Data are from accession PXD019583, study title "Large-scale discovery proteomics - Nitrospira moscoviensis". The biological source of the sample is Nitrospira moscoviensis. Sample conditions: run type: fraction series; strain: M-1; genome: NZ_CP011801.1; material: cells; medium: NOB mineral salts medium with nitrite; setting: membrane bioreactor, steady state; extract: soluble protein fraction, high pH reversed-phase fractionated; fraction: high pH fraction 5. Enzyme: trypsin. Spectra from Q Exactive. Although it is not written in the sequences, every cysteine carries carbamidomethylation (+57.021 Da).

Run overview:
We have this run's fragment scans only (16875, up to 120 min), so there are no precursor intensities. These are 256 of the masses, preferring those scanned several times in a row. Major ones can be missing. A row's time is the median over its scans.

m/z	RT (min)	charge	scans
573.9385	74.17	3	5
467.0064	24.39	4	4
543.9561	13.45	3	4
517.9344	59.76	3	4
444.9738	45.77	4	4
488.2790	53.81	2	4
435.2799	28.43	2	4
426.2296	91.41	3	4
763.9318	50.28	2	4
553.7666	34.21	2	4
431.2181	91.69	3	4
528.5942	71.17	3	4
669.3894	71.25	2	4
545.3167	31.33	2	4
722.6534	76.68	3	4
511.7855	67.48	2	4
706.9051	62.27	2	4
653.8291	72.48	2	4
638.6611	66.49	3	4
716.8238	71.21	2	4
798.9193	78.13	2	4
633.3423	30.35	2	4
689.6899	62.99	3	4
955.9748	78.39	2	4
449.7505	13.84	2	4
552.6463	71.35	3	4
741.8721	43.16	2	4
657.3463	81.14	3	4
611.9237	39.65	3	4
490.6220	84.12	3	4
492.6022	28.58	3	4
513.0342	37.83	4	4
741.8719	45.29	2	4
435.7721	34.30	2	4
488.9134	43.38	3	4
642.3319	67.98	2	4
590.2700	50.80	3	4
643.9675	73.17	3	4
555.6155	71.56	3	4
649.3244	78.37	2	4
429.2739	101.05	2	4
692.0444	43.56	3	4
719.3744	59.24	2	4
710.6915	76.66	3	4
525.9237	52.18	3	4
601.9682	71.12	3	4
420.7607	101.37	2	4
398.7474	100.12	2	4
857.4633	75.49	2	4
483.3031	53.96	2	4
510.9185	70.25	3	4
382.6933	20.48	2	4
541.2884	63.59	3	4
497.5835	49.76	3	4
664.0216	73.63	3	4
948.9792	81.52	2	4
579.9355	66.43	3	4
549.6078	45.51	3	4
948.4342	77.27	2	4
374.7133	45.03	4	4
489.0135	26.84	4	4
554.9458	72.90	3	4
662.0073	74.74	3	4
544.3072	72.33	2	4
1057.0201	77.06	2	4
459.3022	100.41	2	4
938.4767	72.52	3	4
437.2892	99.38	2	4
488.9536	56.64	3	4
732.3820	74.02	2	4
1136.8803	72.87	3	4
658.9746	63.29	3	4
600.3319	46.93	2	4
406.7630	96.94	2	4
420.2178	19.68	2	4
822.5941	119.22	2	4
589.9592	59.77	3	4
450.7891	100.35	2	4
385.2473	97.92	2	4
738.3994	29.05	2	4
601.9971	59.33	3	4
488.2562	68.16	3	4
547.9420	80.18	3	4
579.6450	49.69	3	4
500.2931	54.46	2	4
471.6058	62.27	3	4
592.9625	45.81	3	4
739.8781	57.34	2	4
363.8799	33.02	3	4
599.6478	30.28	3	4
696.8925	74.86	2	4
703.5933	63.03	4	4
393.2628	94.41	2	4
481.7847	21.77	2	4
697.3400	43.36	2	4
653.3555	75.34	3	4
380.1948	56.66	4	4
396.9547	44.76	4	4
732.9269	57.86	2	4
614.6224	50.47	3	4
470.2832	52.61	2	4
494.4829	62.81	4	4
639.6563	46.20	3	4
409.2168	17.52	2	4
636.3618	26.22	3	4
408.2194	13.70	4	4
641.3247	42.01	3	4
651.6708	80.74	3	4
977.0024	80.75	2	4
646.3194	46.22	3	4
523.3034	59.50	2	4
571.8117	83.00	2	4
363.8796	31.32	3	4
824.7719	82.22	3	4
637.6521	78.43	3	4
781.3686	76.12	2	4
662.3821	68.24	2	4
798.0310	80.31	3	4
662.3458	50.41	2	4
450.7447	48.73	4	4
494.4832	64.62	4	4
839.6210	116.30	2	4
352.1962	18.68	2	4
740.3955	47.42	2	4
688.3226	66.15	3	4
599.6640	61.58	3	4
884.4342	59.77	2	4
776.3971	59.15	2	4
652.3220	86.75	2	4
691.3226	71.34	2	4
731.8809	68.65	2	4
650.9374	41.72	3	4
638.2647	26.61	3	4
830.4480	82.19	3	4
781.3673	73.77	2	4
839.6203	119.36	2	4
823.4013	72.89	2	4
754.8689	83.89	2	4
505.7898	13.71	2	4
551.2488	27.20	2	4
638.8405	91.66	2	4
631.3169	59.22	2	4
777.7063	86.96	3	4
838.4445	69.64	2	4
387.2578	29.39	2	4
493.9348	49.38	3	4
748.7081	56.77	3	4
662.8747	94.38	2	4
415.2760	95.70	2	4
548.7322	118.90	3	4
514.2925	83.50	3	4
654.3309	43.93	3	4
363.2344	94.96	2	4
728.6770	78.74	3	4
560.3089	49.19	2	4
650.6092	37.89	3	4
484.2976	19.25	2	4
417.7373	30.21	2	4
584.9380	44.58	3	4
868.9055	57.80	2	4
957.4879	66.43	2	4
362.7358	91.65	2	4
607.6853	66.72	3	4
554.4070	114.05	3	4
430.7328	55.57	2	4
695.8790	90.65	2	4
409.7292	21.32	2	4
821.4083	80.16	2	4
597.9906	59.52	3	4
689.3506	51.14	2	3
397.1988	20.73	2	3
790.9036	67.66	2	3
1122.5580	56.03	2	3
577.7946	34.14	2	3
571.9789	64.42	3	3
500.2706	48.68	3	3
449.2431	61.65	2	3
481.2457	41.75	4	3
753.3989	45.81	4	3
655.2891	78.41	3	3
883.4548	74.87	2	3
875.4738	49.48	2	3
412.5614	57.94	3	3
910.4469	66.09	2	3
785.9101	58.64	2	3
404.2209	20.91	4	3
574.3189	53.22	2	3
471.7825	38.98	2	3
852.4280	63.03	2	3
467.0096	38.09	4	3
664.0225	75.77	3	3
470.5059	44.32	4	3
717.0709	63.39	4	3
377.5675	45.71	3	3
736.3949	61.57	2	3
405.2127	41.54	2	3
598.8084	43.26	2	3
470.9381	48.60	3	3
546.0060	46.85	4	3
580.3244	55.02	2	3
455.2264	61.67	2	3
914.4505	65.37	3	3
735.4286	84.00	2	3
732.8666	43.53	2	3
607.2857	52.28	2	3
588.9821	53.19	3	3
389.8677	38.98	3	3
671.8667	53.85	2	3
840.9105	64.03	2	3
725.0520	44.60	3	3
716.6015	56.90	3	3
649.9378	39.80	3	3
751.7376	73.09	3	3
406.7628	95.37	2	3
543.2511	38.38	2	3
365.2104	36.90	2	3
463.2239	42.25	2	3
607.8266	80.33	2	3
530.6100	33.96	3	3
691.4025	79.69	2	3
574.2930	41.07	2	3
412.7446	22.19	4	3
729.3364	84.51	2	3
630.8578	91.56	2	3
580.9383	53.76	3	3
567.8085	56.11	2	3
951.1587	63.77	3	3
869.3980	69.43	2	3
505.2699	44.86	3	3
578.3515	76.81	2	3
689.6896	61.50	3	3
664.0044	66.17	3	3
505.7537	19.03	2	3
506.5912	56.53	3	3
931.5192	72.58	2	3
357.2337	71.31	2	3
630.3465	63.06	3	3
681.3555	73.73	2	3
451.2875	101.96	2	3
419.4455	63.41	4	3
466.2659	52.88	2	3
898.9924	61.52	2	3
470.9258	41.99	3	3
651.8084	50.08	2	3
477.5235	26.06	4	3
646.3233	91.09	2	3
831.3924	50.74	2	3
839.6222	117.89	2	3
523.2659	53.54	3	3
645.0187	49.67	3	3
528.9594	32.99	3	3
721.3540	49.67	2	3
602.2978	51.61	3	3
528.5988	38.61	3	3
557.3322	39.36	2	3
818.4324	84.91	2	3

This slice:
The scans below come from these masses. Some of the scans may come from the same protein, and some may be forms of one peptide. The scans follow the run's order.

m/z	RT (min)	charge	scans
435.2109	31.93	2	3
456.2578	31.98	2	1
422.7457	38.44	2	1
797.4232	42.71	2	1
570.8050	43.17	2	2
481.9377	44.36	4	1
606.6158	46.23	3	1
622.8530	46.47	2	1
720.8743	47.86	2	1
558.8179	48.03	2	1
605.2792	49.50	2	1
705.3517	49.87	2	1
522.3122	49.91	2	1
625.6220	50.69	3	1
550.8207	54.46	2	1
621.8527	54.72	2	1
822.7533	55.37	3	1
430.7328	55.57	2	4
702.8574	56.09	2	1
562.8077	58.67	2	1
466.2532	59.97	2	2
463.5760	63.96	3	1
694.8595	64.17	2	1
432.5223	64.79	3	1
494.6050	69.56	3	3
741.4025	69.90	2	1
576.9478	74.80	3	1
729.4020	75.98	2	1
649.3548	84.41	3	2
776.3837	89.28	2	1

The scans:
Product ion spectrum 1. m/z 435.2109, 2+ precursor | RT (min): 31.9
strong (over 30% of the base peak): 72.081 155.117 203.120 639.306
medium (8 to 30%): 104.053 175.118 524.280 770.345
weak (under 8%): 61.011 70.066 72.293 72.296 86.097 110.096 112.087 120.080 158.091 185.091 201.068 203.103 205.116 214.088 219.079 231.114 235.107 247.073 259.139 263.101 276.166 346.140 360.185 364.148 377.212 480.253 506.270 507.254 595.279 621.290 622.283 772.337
What each peak is:
* 72.081 = imm(V)
* 104.053 = imm(M)
* 112.087 = imm(R-NH3)
* 120.080 = imm(F)
* 158.091 = y1-NH3
* 175.118 = y1
* 185.091 = TT-H2O internal
* 203.103 = TT internal
* 203.120 = a2
* 219.079 = MD-CO internal
* 231.114 = b2
* 235.107 = DF-CO internal
* 247.073 = MD internal
* 259.139 = y2-NH3
* 263.101 = DF internal
* 276.166 = y2
* 346.140 = b3
* 360.185 = y3-NH3
* 364.148 = DFT internal
* 377.212 = y3
* 506.270 = y4-H2O
* 507.254 = y4-NH3
* 524.280 = y4
* 621.290 = y5-H2O
* 622.283 = y5-NH3
* 639.306 = y5
* 770.345 = y6
Matches:
1. VMDFTTR (0.99)
Protein: Bacterioferritin (bfrA, A0A0K2G9N6)

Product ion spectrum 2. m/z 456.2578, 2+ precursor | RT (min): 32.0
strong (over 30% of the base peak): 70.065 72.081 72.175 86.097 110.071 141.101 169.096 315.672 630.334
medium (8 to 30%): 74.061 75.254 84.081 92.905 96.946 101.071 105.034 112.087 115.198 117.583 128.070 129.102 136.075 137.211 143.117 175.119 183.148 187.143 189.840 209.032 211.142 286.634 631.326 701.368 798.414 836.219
What each peak is:
* 70.065 = imm(P)
* 72.081 = imm(V)
* 86.097 = imm(L/I)
* 101.071 = imm(Q)
* 112.087 = imm(R-NH3)
* 141.101 = PA-CO internal
* 169.096 = PA internal
* 175.119 = y1
* 183.148 = a2
* 211.142 = b2
* 315.672 = y5^2
* 630.334 = y5
* 701.368 = y6
* 798.414 = y7
Matches:
1. LPAPQMVR (0.98)
Protein: histidine kinase (NITMOv2_1112, A0A0K2G9B4)

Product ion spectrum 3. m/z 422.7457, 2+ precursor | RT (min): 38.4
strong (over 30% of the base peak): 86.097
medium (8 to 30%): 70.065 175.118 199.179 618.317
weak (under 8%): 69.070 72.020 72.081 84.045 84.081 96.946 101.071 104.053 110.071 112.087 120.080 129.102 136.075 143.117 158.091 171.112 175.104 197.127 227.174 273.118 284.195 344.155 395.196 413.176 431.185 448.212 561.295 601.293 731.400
What each peak is:
* 86.097 = imm(L/I)
* 112.087 = imm(R-NH3)
* 143.117 = LG-CO internal
* 158.091 = y1-NH3
* 171.112 = LG internal
* 175.118 = y1
* 199.179 = a2
* 227.174 = b2
* 273.118 = y2-NH3
* 284.195 = b3
* 344.155 = y3-NH3
* 431.185 = y4-NH3
* 448.212 = y4
* 561.295 = y5
* 601.293 = y6-NH3
* 618.317 = y6
* 731.400 = y7
Matches:
1. ILGLSADR (0.99)
Protein: histidine kinase (NITMOv2_1112, A0A0K2G9B4)

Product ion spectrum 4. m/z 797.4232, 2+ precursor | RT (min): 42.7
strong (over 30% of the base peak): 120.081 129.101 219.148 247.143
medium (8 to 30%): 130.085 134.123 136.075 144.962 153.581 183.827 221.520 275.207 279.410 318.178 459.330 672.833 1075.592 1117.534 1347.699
What each peak is:
* 120.081 = imm(F)
* 129.101 = y1-H2O
* 130.085 = y1-NH3
* 219.148 = a2
* 247.143 = b2
* 275.207 = y2
* 318.178 = b3
* 459.330 = y4
* 1075.592 = y10
* 1347.699 = y14
Matches:
1. FVASGGTASLDEAIKK (0.90)
Protein: Pyruvate:ferredoxin oxidoreductase gamma subunit (porC, A0A0K2G9G6)

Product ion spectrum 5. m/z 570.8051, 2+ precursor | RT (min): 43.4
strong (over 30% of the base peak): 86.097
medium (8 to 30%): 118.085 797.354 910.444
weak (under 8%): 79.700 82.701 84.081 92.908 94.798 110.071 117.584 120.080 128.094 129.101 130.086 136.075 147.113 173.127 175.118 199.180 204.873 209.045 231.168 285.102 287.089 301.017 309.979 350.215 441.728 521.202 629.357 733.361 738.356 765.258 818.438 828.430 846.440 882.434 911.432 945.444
What each peak is:
* 86.097 = imm(L/I)
* 110.071 = imm(H)
* 118.085 = y1
* 231.168 = y2
* 285.102 = HM(ox) internal
* 350.215 = b3
* 733.361 = b7-CH4SO
* 797.354 = b7
* 846.440 = b8-CH4SO
* 910.444 = b8
Matches:
1. IVHM(ox)QDGLIV (0.90)
Protein: Lipoprotein-releasing system, ATP-binding protein LolD (lolD, A0A0K2GCM8)

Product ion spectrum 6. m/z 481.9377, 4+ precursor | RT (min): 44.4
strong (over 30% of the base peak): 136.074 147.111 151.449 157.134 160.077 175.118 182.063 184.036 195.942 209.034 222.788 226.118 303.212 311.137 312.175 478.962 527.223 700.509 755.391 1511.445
What each peak is: nothing assigned
Matches: not identified

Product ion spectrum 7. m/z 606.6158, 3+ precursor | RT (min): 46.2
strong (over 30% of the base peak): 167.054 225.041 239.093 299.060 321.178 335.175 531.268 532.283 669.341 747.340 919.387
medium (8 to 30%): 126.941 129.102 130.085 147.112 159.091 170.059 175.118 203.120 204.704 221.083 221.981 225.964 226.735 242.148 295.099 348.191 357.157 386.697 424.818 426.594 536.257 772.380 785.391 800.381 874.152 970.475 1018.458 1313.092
What each peak is:
* 175.118 = y1
* 335.175 = b5^2
* 357.157 = PMQ internal
* 531.268 = y4
* 532.283 = b4
* 536.257 = b9^2
* 669.341 = b5
* 747.340 = y6
* 800.381 = b6
* 919.387 = y8
* 1018.458 = y9
Matches:
1. IRFDHMVGDSEPMQR (0.99)
Protein: Acetoacetate metabolism regulatory protein AtoC (atoC, A0A0K2GGS6)

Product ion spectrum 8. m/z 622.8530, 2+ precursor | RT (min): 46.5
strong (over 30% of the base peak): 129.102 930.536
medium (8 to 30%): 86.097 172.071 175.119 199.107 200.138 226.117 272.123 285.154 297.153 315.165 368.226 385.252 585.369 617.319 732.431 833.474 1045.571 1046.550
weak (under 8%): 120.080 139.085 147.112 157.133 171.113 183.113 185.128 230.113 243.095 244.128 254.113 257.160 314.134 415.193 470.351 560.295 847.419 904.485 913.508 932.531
What each peak is:
* 86.097 = imm(L/I)
* 120.080 = imm(F)
* 171.113 = PT-CO internal
* 175.119 = y1
* 183.113 = b2-NH3
* 199.107 = PT internal
* 200.138 = b2
* 244.128 = KD internal
* 297.153 = b3-H2O
* 314.134 = DPT internal
* 315.165 = b3
* 368.226 = y3-NH3
* 385.252 = y3
* 585.369 = y5
* 732.431 = y6
* 833.474 = y7
* 913.508 = y8-NH3
* 930.536 = y8
* 1045.571 = y9
Matches:
1. AKDPTFSIPIR (0.99)
Protein: Type 2 DNA topoisomerase 6 subunit A (top6A, A0A0K2GCU4)

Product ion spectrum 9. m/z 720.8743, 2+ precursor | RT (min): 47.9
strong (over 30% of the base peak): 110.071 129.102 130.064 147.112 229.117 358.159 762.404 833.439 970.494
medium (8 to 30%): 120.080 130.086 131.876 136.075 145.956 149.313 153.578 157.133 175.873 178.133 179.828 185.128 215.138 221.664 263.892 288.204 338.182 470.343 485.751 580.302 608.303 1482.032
What each peak is:
* 110.071 = imm(H)
* 129.102 = y1-H2O
* 130.086 = y1-NH3
* 147.112 = y1
* 229.117 = b2
* 358.159 = b3
* 485.751 = y9^2
* 580.302 = a5
* 608.303 = b5
* 762.404 = y7
* 833.439 = y8
* 970.494 = y9
Matches:
1. IDELHAAGWTTVK (0.99)
Protein: Uncharacterized protein (NITMOv2_1458, A0A0K2GAB3)

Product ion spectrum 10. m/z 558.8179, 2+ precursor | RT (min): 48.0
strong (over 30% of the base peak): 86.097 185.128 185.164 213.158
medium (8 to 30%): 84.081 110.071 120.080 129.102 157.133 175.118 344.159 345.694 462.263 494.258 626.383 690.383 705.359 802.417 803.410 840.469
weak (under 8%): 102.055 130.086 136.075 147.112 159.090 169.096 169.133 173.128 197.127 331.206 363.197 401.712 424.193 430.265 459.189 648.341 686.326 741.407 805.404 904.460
What each peak is:
* 84.081 = imm(K-NH3)
* 86.097 = imm(L/I)
* 129.102 = y1-H2O
* 130.086 = y1-NH3
* 147.112 = y1
* 169.133 = PV-CO internal
* 185.164 = a2
* 197.127 = PV internal
* 213.158 = b2
* 344.159 = PVM(ox) internal
* 345.694 = y6^2
* 430.265 = y4-CH4SO
* 459.189 = DPVM(ox) internal
* 494.258 = y4
* 626.383 = y6-CH4SO
* 690.383 = y6
* 741.407 = y7-CH4SO
* 805.404 = y7
* 904.460 = y8
Matches:
1. LVVDPVM(ox)ISK (0.99)
Protein: hydroxymethylpyrimidine kinase (thiD, A0A0K2G988)
Further peaks fit a co-eluting peptide: ALEPGWVTSR, charge 2, m/z 558.29; its peaks: y1 175.118, b2 185.128, y3 363.197, y4 462.263, y5 648.341, y6 705.359, y7 802.417

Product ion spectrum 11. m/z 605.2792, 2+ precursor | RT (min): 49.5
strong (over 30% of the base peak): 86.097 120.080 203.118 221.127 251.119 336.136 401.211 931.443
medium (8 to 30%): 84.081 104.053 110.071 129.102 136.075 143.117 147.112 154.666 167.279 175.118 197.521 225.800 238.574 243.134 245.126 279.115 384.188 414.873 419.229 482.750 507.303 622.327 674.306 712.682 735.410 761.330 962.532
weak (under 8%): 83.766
What each peak is:
* 86.097 = imm(L/I)
* 104.053 = imm(M)
* 120.080 = imm(F)
* 175.118 = y1
* 251.119 = a2
* 279.115 = b2
* 336.136 = b3
* 384.188 = y3-NH3
* 401.211 = y3
* 674.306 = y6
* 931.443 = y9
Matches:
1. FMGLSSADPER (0.99)
Protein: Type 2 DNA topoisomerase 6 subunit A (top6A, A0A0K2GCU4)

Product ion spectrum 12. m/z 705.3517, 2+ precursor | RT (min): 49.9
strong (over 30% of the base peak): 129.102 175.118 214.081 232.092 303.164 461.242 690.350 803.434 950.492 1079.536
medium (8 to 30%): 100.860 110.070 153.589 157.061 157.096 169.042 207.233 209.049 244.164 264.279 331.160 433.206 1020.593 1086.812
What each peak is:
* 129.102 = GV-CO internal
* 157.061 = b2-H2O
* 157.096 = GV internal
* 175.118 = y1
* 214.081 = b3-H2O
* 232.092 = b3
* 303.164 = a4
* 331.160 = b4
* 433.206 = GVEF internal
* 461.242 = y4
* 690.350 = y6
* 803.434 = y7
* 950.492 = y8
* 1079.536 = y9
Matches:
1. SSGVEFITQASQR (0.99)
Protein: Phospholipase D Active site motif family protein (cls, A0A0K2GBV4)

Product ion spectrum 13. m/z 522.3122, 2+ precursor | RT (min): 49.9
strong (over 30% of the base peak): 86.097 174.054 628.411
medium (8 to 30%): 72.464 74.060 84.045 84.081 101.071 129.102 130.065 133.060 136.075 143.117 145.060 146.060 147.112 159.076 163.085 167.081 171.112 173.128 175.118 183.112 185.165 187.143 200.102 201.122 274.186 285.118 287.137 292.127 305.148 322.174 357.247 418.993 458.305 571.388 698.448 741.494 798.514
What each peak is:
* 74.060 = imm(T)
* 86.097 = imm(L/I)
* 145.060 = b2
* 175.118 = y1
* 274.186 = y2
* 285.118 = b4-H2O
* 458.305 = y4
* 571.388 = y5
* 628.411 = y6
* 741.494 = y7
* 798.514 = y8
Matches:
1. SGTGLGLAIVR (0.99)
Protein: histidine kinase (NITMOv2_1112, A0A0K2G9B4)

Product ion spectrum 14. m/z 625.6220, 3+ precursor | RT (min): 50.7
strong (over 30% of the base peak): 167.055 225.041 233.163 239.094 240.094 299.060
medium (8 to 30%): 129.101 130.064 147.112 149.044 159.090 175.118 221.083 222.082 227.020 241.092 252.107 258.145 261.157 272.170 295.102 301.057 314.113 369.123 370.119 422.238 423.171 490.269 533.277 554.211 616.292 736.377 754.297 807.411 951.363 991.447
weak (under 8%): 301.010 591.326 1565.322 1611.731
What each peak is:
* 129.101 = y1-H2O
* 147.112 = y1
* 159.090 = imm(W)
* 252.107 = b2
* 258.145 = y2-NH3
* 422.238 = y3
* 423.171 = b4
* 554.211 = b5
* 736.377 = y5
* 754.297 = b7
* 807.411 = y6
* 951.363 = b10-H2O
Matches:
1. NHGNMAEAGSVAWQFQK (0.99)
Protein: Probable transcriptional regulatory protein NITMOv2_0348 (NITMOv2_0348, A0A0K2G732)

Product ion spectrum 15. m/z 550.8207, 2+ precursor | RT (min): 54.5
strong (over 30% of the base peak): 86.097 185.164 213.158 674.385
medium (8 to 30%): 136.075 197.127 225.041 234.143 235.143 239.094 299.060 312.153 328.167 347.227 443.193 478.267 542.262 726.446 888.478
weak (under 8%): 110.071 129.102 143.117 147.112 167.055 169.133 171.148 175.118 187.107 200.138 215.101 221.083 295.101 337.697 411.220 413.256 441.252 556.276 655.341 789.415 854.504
Compared with scan 10, the neutral mass is about 15.99 Da lighter. Shared peaks include scan 10's b2 and y1. Moved by the same mass, divided by the ion's charge: scan 10's y4 to 478.267, y6 to 674.385, y6^2 to 337.697, y7 to 789.415, y8 to 888.478.
What each peak is:
* 86.097 = imm(L/I)
* 129.102 = y1-H2O
* 147.112 = y1
* 169.133 = PV-CO internal
* 185.164 = a2
* 187.107 = VD-CO internal
* 197.127 = PV internal
* 213.158 = b2
* 215.101 = VD internal
* 234.143 = y2
* 312.153 = VDP internal
* 328.167 = PVM internal
* 337.697 = y6^2
* 347.227 = y3
* 411.220 = VVDP internal
* 441.252 = PVMI internal
* 443.193 = DPVM internal
* 478.267 = y4
* 674.385 = y6
* 789.415 = y7
* 888.478 = y8
Matches:
1. LVVDPVMISK (0.99)
Protein: hydroxymethylpyrimidine kinase (thiD, A0A0K2G988)

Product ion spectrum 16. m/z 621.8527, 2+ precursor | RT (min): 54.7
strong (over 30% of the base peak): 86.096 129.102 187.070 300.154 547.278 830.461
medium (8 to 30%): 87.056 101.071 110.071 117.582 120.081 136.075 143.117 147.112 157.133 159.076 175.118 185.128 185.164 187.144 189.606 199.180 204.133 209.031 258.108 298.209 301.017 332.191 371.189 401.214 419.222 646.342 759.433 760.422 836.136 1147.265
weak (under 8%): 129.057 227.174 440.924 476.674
What each peak is:
* 86.096 = imm(L/I)
* 129.102 = y1-H2O
* 147.112 = y1
* 157.133 = IA-CO internal
* 159.076 = a2
* 185.128 = IA internal
* 187.070 = b2
* 199.180 = LI-CO internal
* 204.133 = y2
* 227.174 = LI internal
* 298.209 = LIA internal
* 300.154 = b3
* 332.191 = y4
* 401.214 = y5-H2O
* 419.222 = y5
* 547.278 = y7
* 646.342 = y8
* 759.433 = y9
* 830.461 = y10
Matches:
1. GELIAIVGASGAGK (0.99)
Protein: Lipoprotein-releasing system, ATP-binding protein LolD (lolD, A0A0K2GCM8)

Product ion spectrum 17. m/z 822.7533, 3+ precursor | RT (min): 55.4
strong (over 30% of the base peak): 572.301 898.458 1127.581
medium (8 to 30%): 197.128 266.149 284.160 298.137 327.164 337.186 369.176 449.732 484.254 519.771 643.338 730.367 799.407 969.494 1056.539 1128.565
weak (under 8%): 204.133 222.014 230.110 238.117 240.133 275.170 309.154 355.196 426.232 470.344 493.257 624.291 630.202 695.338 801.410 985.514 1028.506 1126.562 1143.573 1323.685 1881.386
What each peak is: nothing assigned
Matches: unknown

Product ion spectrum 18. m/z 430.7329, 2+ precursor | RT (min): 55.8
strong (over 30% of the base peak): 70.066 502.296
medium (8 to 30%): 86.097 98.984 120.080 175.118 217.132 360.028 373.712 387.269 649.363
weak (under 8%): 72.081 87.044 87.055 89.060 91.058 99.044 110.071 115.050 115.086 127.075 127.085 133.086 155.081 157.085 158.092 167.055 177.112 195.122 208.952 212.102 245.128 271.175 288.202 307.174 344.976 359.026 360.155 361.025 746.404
What each peak is:
* 70.066 = imm(P)
* 72.081 = imm(V)
* 86.097 = imm(L/I)
* 87.055 = a2
* 115.050 = b2
* 120.080 = imm(F)
* 127.085 = GP-CO internal
* 155.081 = GP internal
* 158.092 = y1-NH3
* 175.118 = y1
* 212.102 = b3
* 217.132 = PF-CO internal
* 245.128 = PF internal
* 271.175 = y2-NH3
* 288.202 = y2
* 360.155 = PFD internal
* 373.712 = y6^2
* 387.269 = y3
* 502.296 = y4
* 649.363 = y5
Matches:
1. GGPFDVLR (0.99)
Protein: DUF177 domain-containing protein (NITMOv2_0654, A0A0K2G832)

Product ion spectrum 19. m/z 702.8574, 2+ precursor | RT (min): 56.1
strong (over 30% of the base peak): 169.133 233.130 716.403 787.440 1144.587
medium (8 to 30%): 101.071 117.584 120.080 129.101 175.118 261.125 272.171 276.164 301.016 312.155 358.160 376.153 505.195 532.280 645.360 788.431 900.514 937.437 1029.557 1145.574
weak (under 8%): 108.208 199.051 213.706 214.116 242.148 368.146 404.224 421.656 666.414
What each peak is:
* 101.071 = imm(Q)
* 175.118 = y1
* 233.130 = a2
* 242.148 = LQ internal
* 261.125 = b2
* 276.164 = y2
* 312.155 = b3-CH4SO
* 358.160 = IDE internal
* 376.153 = b3
* 404.224 = y3
* 505.195 = b4
* 532.280 = y4
* 645.360 = y5
* 716.403 = y6
* 787.440 = y7
* 900.514 = y8
* 1029.557 = y9
* 1144.587 = y10
Matches:
1. M(ox)IDELAALQQTR (0.99)
Protein: Anhydro-N-acetylmuramic acid kinase (anmK, A0A0K2G7A3)

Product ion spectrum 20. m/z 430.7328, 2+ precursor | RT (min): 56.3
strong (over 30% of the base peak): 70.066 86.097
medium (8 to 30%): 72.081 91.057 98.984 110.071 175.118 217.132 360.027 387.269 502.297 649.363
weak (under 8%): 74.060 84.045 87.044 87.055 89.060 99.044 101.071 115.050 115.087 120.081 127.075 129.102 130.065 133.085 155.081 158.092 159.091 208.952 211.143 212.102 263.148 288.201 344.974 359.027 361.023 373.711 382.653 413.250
The same precursor as scan 18. Recurring here: that scan's b2, b3, y1, y2, y3, y4, y5 and y6^2.
What each peak is:
* 70.066 = imm(P)
* 72.081 = imm(V)
* 86.097 = imm(L/I)
* 87.055 = a2
* 115.050 = b2
* 120.081 = imm(F)
* 155.081 = GP internal
* 158.092 = y1-NH3
* 175.118 = y1
* 212.102 = b3
* 288.201 = y2
* 373.711 = y6^2
* 387.269 = y3
* 502.297 = y4
* 649.363 = y5
Matches:
1. GGPFDVLR (0.99)
Protein: DUF177 domain-containing protein (NITMOv2_0654, A0A0K2G832)

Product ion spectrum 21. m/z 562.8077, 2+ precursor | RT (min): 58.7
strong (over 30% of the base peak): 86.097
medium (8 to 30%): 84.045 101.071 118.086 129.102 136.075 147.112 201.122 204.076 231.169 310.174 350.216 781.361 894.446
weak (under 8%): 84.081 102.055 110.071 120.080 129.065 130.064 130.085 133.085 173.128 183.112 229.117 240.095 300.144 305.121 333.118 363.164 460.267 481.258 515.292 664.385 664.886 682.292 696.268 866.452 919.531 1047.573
Against scan 5, this peptide measures about 15.99 Da lighter. Shared peaks include that scan's b3, y1 and y2. Moved by the same mass: that scan's b7 to 781.361, b8 to 894.446.
What each peak is:
* 84.045 = imm(Q-NH3)
* 86.097 = imm(L/I)
* 101.071 = imm(Q)
* 110.071 = imm(H)
* 118.086 = y1
* 231.169 = y2
* 350.216 = b3
* 481.258 = b4
* 781.361 = b7
* 866.452 = a8
* 894.446 = b8
Matches:
1. IVHMQDGLIV (0.99)
Protein: Lipoprotein-releasing system, ATP-binding protein LolD (lolD, A0A0K2GCM8)

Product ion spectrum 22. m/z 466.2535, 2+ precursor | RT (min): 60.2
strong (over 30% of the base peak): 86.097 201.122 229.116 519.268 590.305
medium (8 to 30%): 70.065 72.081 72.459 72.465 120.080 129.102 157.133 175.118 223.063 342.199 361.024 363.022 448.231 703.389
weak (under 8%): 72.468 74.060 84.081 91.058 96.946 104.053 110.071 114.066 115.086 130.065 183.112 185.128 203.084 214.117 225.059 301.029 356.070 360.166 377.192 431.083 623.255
What each peak is:
* 86.097 = imm(L/I)
* 104.053 = imm(M)
* 157.133 = LA-CO internal
* 175.118 = y1
* 185.128 = LA internal
* 201.122 = a2
* 203.084 = AM internal
* 214.117 = AAA internal
* 229.116 = b2
* 342.199 = b3
* 360.166 = y3-NH3
* 377.192 = y3
* 448.231 = y4
* 519.268 = y5
* 590.305 = y6
* 703.389 = y7
Matches:
1. DLLAAAMAR (0.99)
Protein: histidine kinase (NITMOv2_1112, A0A0K2G9B4)

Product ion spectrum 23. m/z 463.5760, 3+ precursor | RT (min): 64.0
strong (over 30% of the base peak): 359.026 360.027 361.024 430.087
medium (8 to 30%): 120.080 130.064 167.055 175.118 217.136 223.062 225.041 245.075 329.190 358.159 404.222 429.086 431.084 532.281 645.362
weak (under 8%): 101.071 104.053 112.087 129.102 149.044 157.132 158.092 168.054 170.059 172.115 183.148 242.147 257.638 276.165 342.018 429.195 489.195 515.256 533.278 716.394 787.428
Compared with scan 19, the neutral mass is about 15.99 Da lighter. Recurring here: scan 19's y1, y2, y3, y4, y5, y6 and y7. Moved by the same mass: scan 19's b4 to 489.195.
What each peak is:
* 101.071 = imm(Q)
* 104.053 = imm(M)
* 112.087 = imm(R-NH3)
* 158.092 = y1-NH3
* 175.118 = y1
* 217.136 = a2
* 257.638 = y4-H2O^2
* 276.165 = y2
* 358.159 = IDE internal
* 404.222 = y3
* 429.195 = DELA internal
* 489.195 = b4
* 515.256 = y4-NH3
* 532.281 = y4
* 645.362 = y5
* 716.394 = y6
* 787.428 = y7
Matches:
1. MIDELAALQQTR (0.99)
Protein: Anhydro-N-acetylmuramic acid kinase (anmK, A0A0K2G7A3)

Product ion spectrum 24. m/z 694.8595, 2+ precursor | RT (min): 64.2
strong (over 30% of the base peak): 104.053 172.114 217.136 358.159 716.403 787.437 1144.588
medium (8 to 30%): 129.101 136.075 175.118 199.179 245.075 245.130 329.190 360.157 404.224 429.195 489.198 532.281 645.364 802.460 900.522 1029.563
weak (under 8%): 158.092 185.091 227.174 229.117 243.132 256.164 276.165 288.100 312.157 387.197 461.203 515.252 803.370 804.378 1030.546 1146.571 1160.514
Same neutral mass as scan 23, in a different charge state and at about the same time. Shared peaks include scan 23's b4, y1, y2, y3, y4, y5, y6 and y7.
What each peak is:
* 104.053 = imm(M)
* 158.092 = y1-NH3
* 175.118 = y1
* 217.136 = a2
* 229.117 = ID internal
* 243.132 = EL internal
* 245.075 = DE internal
* 245.130 = b2
* 256.164 = LAA internal
* 276.165 = y2
* 358.159 = IDE internal
* 360.157 = b3
* 387.197 = y3-NH3
* 404.224 = y3
* 429.195 = DELA internal
* 461.203 = a4
* 489.198 = b4
* 515.252 = y4-NH3
* 532.281 = y4
* 645.364 = y5
* 716.403 = y6
* 787.437 = y7
* 900.522 = y8
* 1029.563 = y9
* 1144.588 = y10
Matches:
1. MIDELAALQQTR (0.99)
Protein: Anhydro-N-acetylmuramic acid kinase (anmK, A0A0K2G7A3)

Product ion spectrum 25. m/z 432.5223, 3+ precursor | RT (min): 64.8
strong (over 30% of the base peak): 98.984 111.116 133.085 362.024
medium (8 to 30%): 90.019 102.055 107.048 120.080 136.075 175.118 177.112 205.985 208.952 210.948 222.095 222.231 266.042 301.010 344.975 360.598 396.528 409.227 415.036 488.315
What each peak is: nothing assigned
Matches: none found

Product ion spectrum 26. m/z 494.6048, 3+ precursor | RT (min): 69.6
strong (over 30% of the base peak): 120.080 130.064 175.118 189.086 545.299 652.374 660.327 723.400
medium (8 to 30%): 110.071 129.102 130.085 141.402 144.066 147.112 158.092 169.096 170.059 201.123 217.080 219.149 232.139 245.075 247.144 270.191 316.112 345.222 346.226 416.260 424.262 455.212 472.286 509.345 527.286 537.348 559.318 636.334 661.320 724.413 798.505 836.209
What each peak is:
* 158.092 = y1-NH3
* 175.118 = y1
* 232.139 = y2
* 270.191 = b2
* 316.112 = DEA internal
* 345.222 = y3
* 416.260 = y4
* 424.262 = b4
* 527.286 = y5-H2O
* 537.348 = b5
* 545.299 = y5
* 652.374 = b6
* 660.327 = y6
Matches:
1. RIPGLDAVDEAIGR (0.99)
Protein: DUF6754 domain-containing protein (NITMOv2_3300, A0A0K2GFG0)

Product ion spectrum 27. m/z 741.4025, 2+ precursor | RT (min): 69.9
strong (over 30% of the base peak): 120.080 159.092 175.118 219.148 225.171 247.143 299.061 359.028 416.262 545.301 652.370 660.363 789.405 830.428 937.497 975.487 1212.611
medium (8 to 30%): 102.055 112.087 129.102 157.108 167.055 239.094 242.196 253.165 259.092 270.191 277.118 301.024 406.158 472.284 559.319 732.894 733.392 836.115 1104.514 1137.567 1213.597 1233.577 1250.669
Same neutral mass as scan 26, at another charge and at about the same time. The peaks in common include scan 26's b2, b6, y1, y4 and y5.
What each peak is:
* 102.055 = imm(E)
* 112.087 = imm(R-NH3)
* 157.108 = y1-H2O
* 175.118 = y1
* 242.196 = a2
* 253.165 = b2-NH3
* 270.191 = b2
* 416.262 = y4
* 545.301 = y5
* 652.370 = b6
* 732.894 = precursor-NH3^2
* 733.392 = precursor-NH3^2+i
* 830.428 = y8
* 937.497 = b9
* 1137.567 = b11
* 1212.611 = y12
* 1250.669 = b12
Matches:
1. RIPGLDAVDEAIGR (0.99)
Protein: DUF6754 domain-containing protein (NITMOv2_3300, A0A0K2GFG0)
Further peaks fit a co-eluting peptide: VFEEWETSPLSR, charge 2, m/z 740.36; its peaks: b2 247.143, y4 472.284, y5 559.319, y6 660.363, y7 789.405, y8 975.487

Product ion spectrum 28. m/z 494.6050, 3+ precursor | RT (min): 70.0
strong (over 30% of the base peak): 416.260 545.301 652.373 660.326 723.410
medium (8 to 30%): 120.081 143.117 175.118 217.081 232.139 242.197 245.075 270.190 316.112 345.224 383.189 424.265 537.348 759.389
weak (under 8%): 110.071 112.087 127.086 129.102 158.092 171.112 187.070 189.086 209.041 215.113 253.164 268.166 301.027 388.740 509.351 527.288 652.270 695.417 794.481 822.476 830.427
Same precursor as scan 26 and at about the same time. Recurring here: that scan's b5, b6, y1, y2, y3, y4, y5 and y6.
What each peak is:
* 112.087 = imm(R-NH3)
* 127.086 = b2-NH3^2
* 143.117 = GL-CO internal
* 158.092 = y1-NH3
* 171.112 = GL internal
* 175.118 = y1
* 187.070 = DA internal
* 215.113 = y2-NH3
* 217.081 = DE-CO internal
* 232.139 = y2
* 242.197 = a2
* 245.075 = DE internal
* 253.164 = b2-NH3
* 268.166 = IPG internal
* 270.190 = b2
* 316.112 = DEA internal
* 345.224 = y3
* 383.189 = PGLD internal
* 416.260 = y4
* 424.265 = b4
* 509.351 = a5
* 527.288 = y5-H2O
* 537.348 = b5
* 545.301 = y5
* 652.373 = b6
* 660.326 = y6
* 695.417 = a7
* 723.410 = b7
* 759.389 = y7
* 794.481 = a8
* 822.476 = b8
* 830.427 = y8
Matches:
1. RIPGLDAVDEAIGR (0.99)
Protein: DUF6754 domain-containing protein (NITMOv2_3300, A0A0K2GFG0)

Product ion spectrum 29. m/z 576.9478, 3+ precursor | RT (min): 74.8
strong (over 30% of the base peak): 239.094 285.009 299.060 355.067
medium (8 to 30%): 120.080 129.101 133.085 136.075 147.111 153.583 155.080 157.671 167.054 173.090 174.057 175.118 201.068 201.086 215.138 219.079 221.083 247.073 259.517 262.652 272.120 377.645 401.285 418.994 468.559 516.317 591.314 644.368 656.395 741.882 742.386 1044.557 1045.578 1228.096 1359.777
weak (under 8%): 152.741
What each peak is:
* 120.080 = imm(F)
* 175.118 = y1
* 219.079 = a2
* 247.073 = b2
* 401.285 = y3
* 516.317 = y4
* 591.314 = y10^2
* 644.368 = y5
* 741.882 = y13^2
* 742.386 = y13^2+i
* 1044.557 = y9
Matches:
1. MDPGFHGETLQDLIR (0.99)
Protein: AMP-dependent synthetase and ligase (NITMOv2_2743, A0A0K2GDX8)

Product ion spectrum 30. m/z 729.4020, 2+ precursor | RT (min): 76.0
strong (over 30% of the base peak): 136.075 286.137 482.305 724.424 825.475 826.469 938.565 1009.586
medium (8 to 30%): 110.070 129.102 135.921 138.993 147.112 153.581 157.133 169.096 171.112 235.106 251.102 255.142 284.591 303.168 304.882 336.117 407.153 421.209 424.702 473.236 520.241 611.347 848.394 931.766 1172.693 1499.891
What each peak is:
* 136.075 = imm(Y)
* 171.112 = b2
* 235.106 = YA internal
* 255.142 = y2-NH3
* 286.137 = b3
* 336.117 = GDY internal
* 407.153 = GDYA internal
* 482.305 = y4
* 520.241 = b5
* 611.347 = y5
* 724.424 = y6
* 825.475 = y7
* 938.565 = y8
* 1009.586 = y9
Matches:
1. LGDYAITLEPLPR (0.99)
Protein: AMP-dependent synthetase and ligase (NITMOv2_2743, A0A0K2GDX8)

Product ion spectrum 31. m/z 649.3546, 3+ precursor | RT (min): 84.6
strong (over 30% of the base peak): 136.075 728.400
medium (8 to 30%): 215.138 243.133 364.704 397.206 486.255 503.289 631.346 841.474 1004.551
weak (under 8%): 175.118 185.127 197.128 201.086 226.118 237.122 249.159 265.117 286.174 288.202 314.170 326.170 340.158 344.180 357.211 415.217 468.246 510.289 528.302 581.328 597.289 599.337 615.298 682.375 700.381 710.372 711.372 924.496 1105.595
What each peak is:
* 136.075 = imm(Y)
* 175.118 = y1
* 185.127 = AL internal
* 201.086 = AE internal
* 215.138 = a2
* 226.118 = PQ internal
* 237.122 = TY-CO internal
* 243.133 = b2
* 265.117 = TY internal
* 286.174 = TAL internal
* 288.202 = y2
* 314.170 = LAE internal
* 326.170 = b3-H2O
* 340.158 = PQN internal
* 344.180 = b3
* 357.211 = TALA internal
* 364.704 = y6^2
* 397.206 = b4-H2O
* 415.217 = b4
* 503.289 = y4
* 510.289 = b5-H2O
* 528.302 = b5
* 581.328 = b6-H2O
* 599.337 = b6
* 631.346 = y5
* 710.372 = b7-H2O
* 711.372 = y6-NH3
* 728.400 = y6
* 924.496 = b9-H2O
* 1004.551 = y8
Matches:
1. IETALAEITYIPQNTIR (0.99)
Protein: Probable transcriptional regulatory protein NITMOv2_0348 (NITMOv2_0348, A0A0K2G732)

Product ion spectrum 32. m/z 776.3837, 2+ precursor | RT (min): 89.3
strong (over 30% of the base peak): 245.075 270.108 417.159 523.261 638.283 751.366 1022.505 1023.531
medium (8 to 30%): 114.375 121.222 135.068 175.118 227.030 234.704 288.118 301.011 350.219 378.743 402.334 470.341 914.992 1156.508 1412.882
What each peak is:
* 175.118 = y1
* 270.108 = b3-H2O
* 288.118 = b3
* 417.159 = b4
* 523.261 = y4
* 638.283 = y5
* 751.366 = y6
* 1022.505 = y9
Matches:
1. ATDEIGTLIDSFNR (0.90)
Protein: histidine kinase (NITMOv2_1112, A0A0K2G9B4)

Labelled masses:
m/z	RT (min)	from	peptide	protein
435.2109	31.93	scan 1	VMDFTTR	bfrA
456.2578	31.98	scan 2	LPAPQMVR	histidine kinase (A0A0K2G9B4)
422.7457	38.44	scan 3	ILGLSADR	histidine kinase (A0A0K2G9B4)
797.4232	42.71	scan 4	FVASGGTASLDEAIKK	porC
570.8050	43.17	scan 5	IVHM(ox)QDGLIV	lolD
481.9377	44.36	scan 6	no label	-
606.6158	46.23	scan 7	IRFDHMVGDSEPMQR	atoC
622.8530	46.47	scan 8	AKDPTFSIPIR	top6A
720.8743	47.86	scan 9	IDELHAAGWTTVK	Uncharacterized protein (A0A0K2GAB3)
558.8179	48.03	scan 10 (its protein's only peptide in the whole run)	LVVDPVM(ox)ISK	thiD (rests on one peptide)
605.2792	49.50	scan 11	FMGLSSADPER	top6A
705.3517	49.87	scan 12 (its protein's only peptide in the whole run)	SSGVEFITQASQR	cls (rests on one peptide)
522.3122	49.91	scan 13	SGTGLGLAIVR	histidine kinase (A0A0K2G9B4)
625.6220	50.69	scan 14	NHGNMAEAGSVAWQFQK	Probable transcriptional regulatory protein NITMOv2_0348 (A0A0K2G732)
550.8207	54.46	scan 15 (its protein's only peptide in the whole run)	LVVDPVMISK	thiD (rests on one peptide)
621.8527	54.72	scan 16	GELIAIVGASGAGK	lolD
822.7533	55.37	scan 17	no label	-
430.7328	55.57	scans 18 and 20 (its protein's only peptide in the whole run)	GGPFDVLR	DUF177 domain-containing protein (A0A0K2G832) (rests on one peptide)
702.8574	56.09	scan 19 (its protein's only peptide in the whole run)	M(ox)IDELAALQQTR	anmK (rests on one peptide)
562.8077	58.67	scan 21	IVHMQDGLIV	lolD
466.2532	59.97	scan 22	DLLAAAMAR	histidine kinase (A0A0K2G9B4)
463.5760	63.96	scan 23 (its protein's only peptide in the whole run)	MIDELAALQQTR	anmK (rests on one peptide)
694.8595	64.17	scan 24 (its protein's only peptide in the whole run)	MIDELAALQQTR	anmK (rests on one peptide)
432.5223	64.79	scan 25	no label	-
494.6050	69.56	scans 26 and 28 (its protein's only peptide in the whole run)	RIPGLDAVDEAIGR	DUF6754 domain-containing protein (A0A0K2GFG0) (rests on one peptide)
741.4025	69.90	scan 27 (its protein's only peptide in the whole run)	RIPGLDAVDEAIGR	DUF6754 domain-containing protein (A0A0K2GFG0) (rests on one peptide)
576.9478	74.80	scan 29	MDPGFHGETLQDLIR	AMP-dependent synthetase and ligase (A0A0K2GDX8)
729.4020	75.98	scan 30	LGDYAITLEPLPR	AMP-dependent synthetase and ligase (A0A0K2GDX8)
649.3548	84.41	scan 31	IETALAEITYIPQNTIR	Probable transcriptional regulatory protein NITMOv2_0348 (A0A0K2G732)
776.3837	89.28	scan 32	ATDEIGTLIDSFNR	histidine kinase (A0A0K2G9B4)

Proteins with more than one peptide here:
- Scans 2, 3, 13, 22 and 32: 5 peptides of histidine kinase (NITMOv2_1112, A0A0K2G9B4). These scans cover residues 205-213, 386-399, 462-469, 620-627 and 731-741 of its 769 residues.
- Scans 5, 16 and 21: 2 peptides of Lipoprotein-releasing system, ATP-binding protein LolD (lolD, A0A0K2GCM8). These scans cover residues 31-44 and 211-220 of its 220 residues.
- Scans 8 and 11: 2 peptides of Type 2 DNA topoisomerase 6 subunit A (top6A, A0A0K2GCU4). These scans cover residues 29-39 and 281-291 of its 367 residues.
- Scans 14 and 31: 2 peptides of Probable transcriptional regulatory protein NITMOv2_0348 (NITMOv2_0348, A0A0K2G732). These scans cover residues 119-135 and 191-207 of its 252 residues.
- Scans 29 and 30: 2 peptides of AMP-dependent synthetase and ligase (NITMOv2_2743, A0A0K2GDX8). These scans cover residues 1-15 and 518-530 of its 900 residues.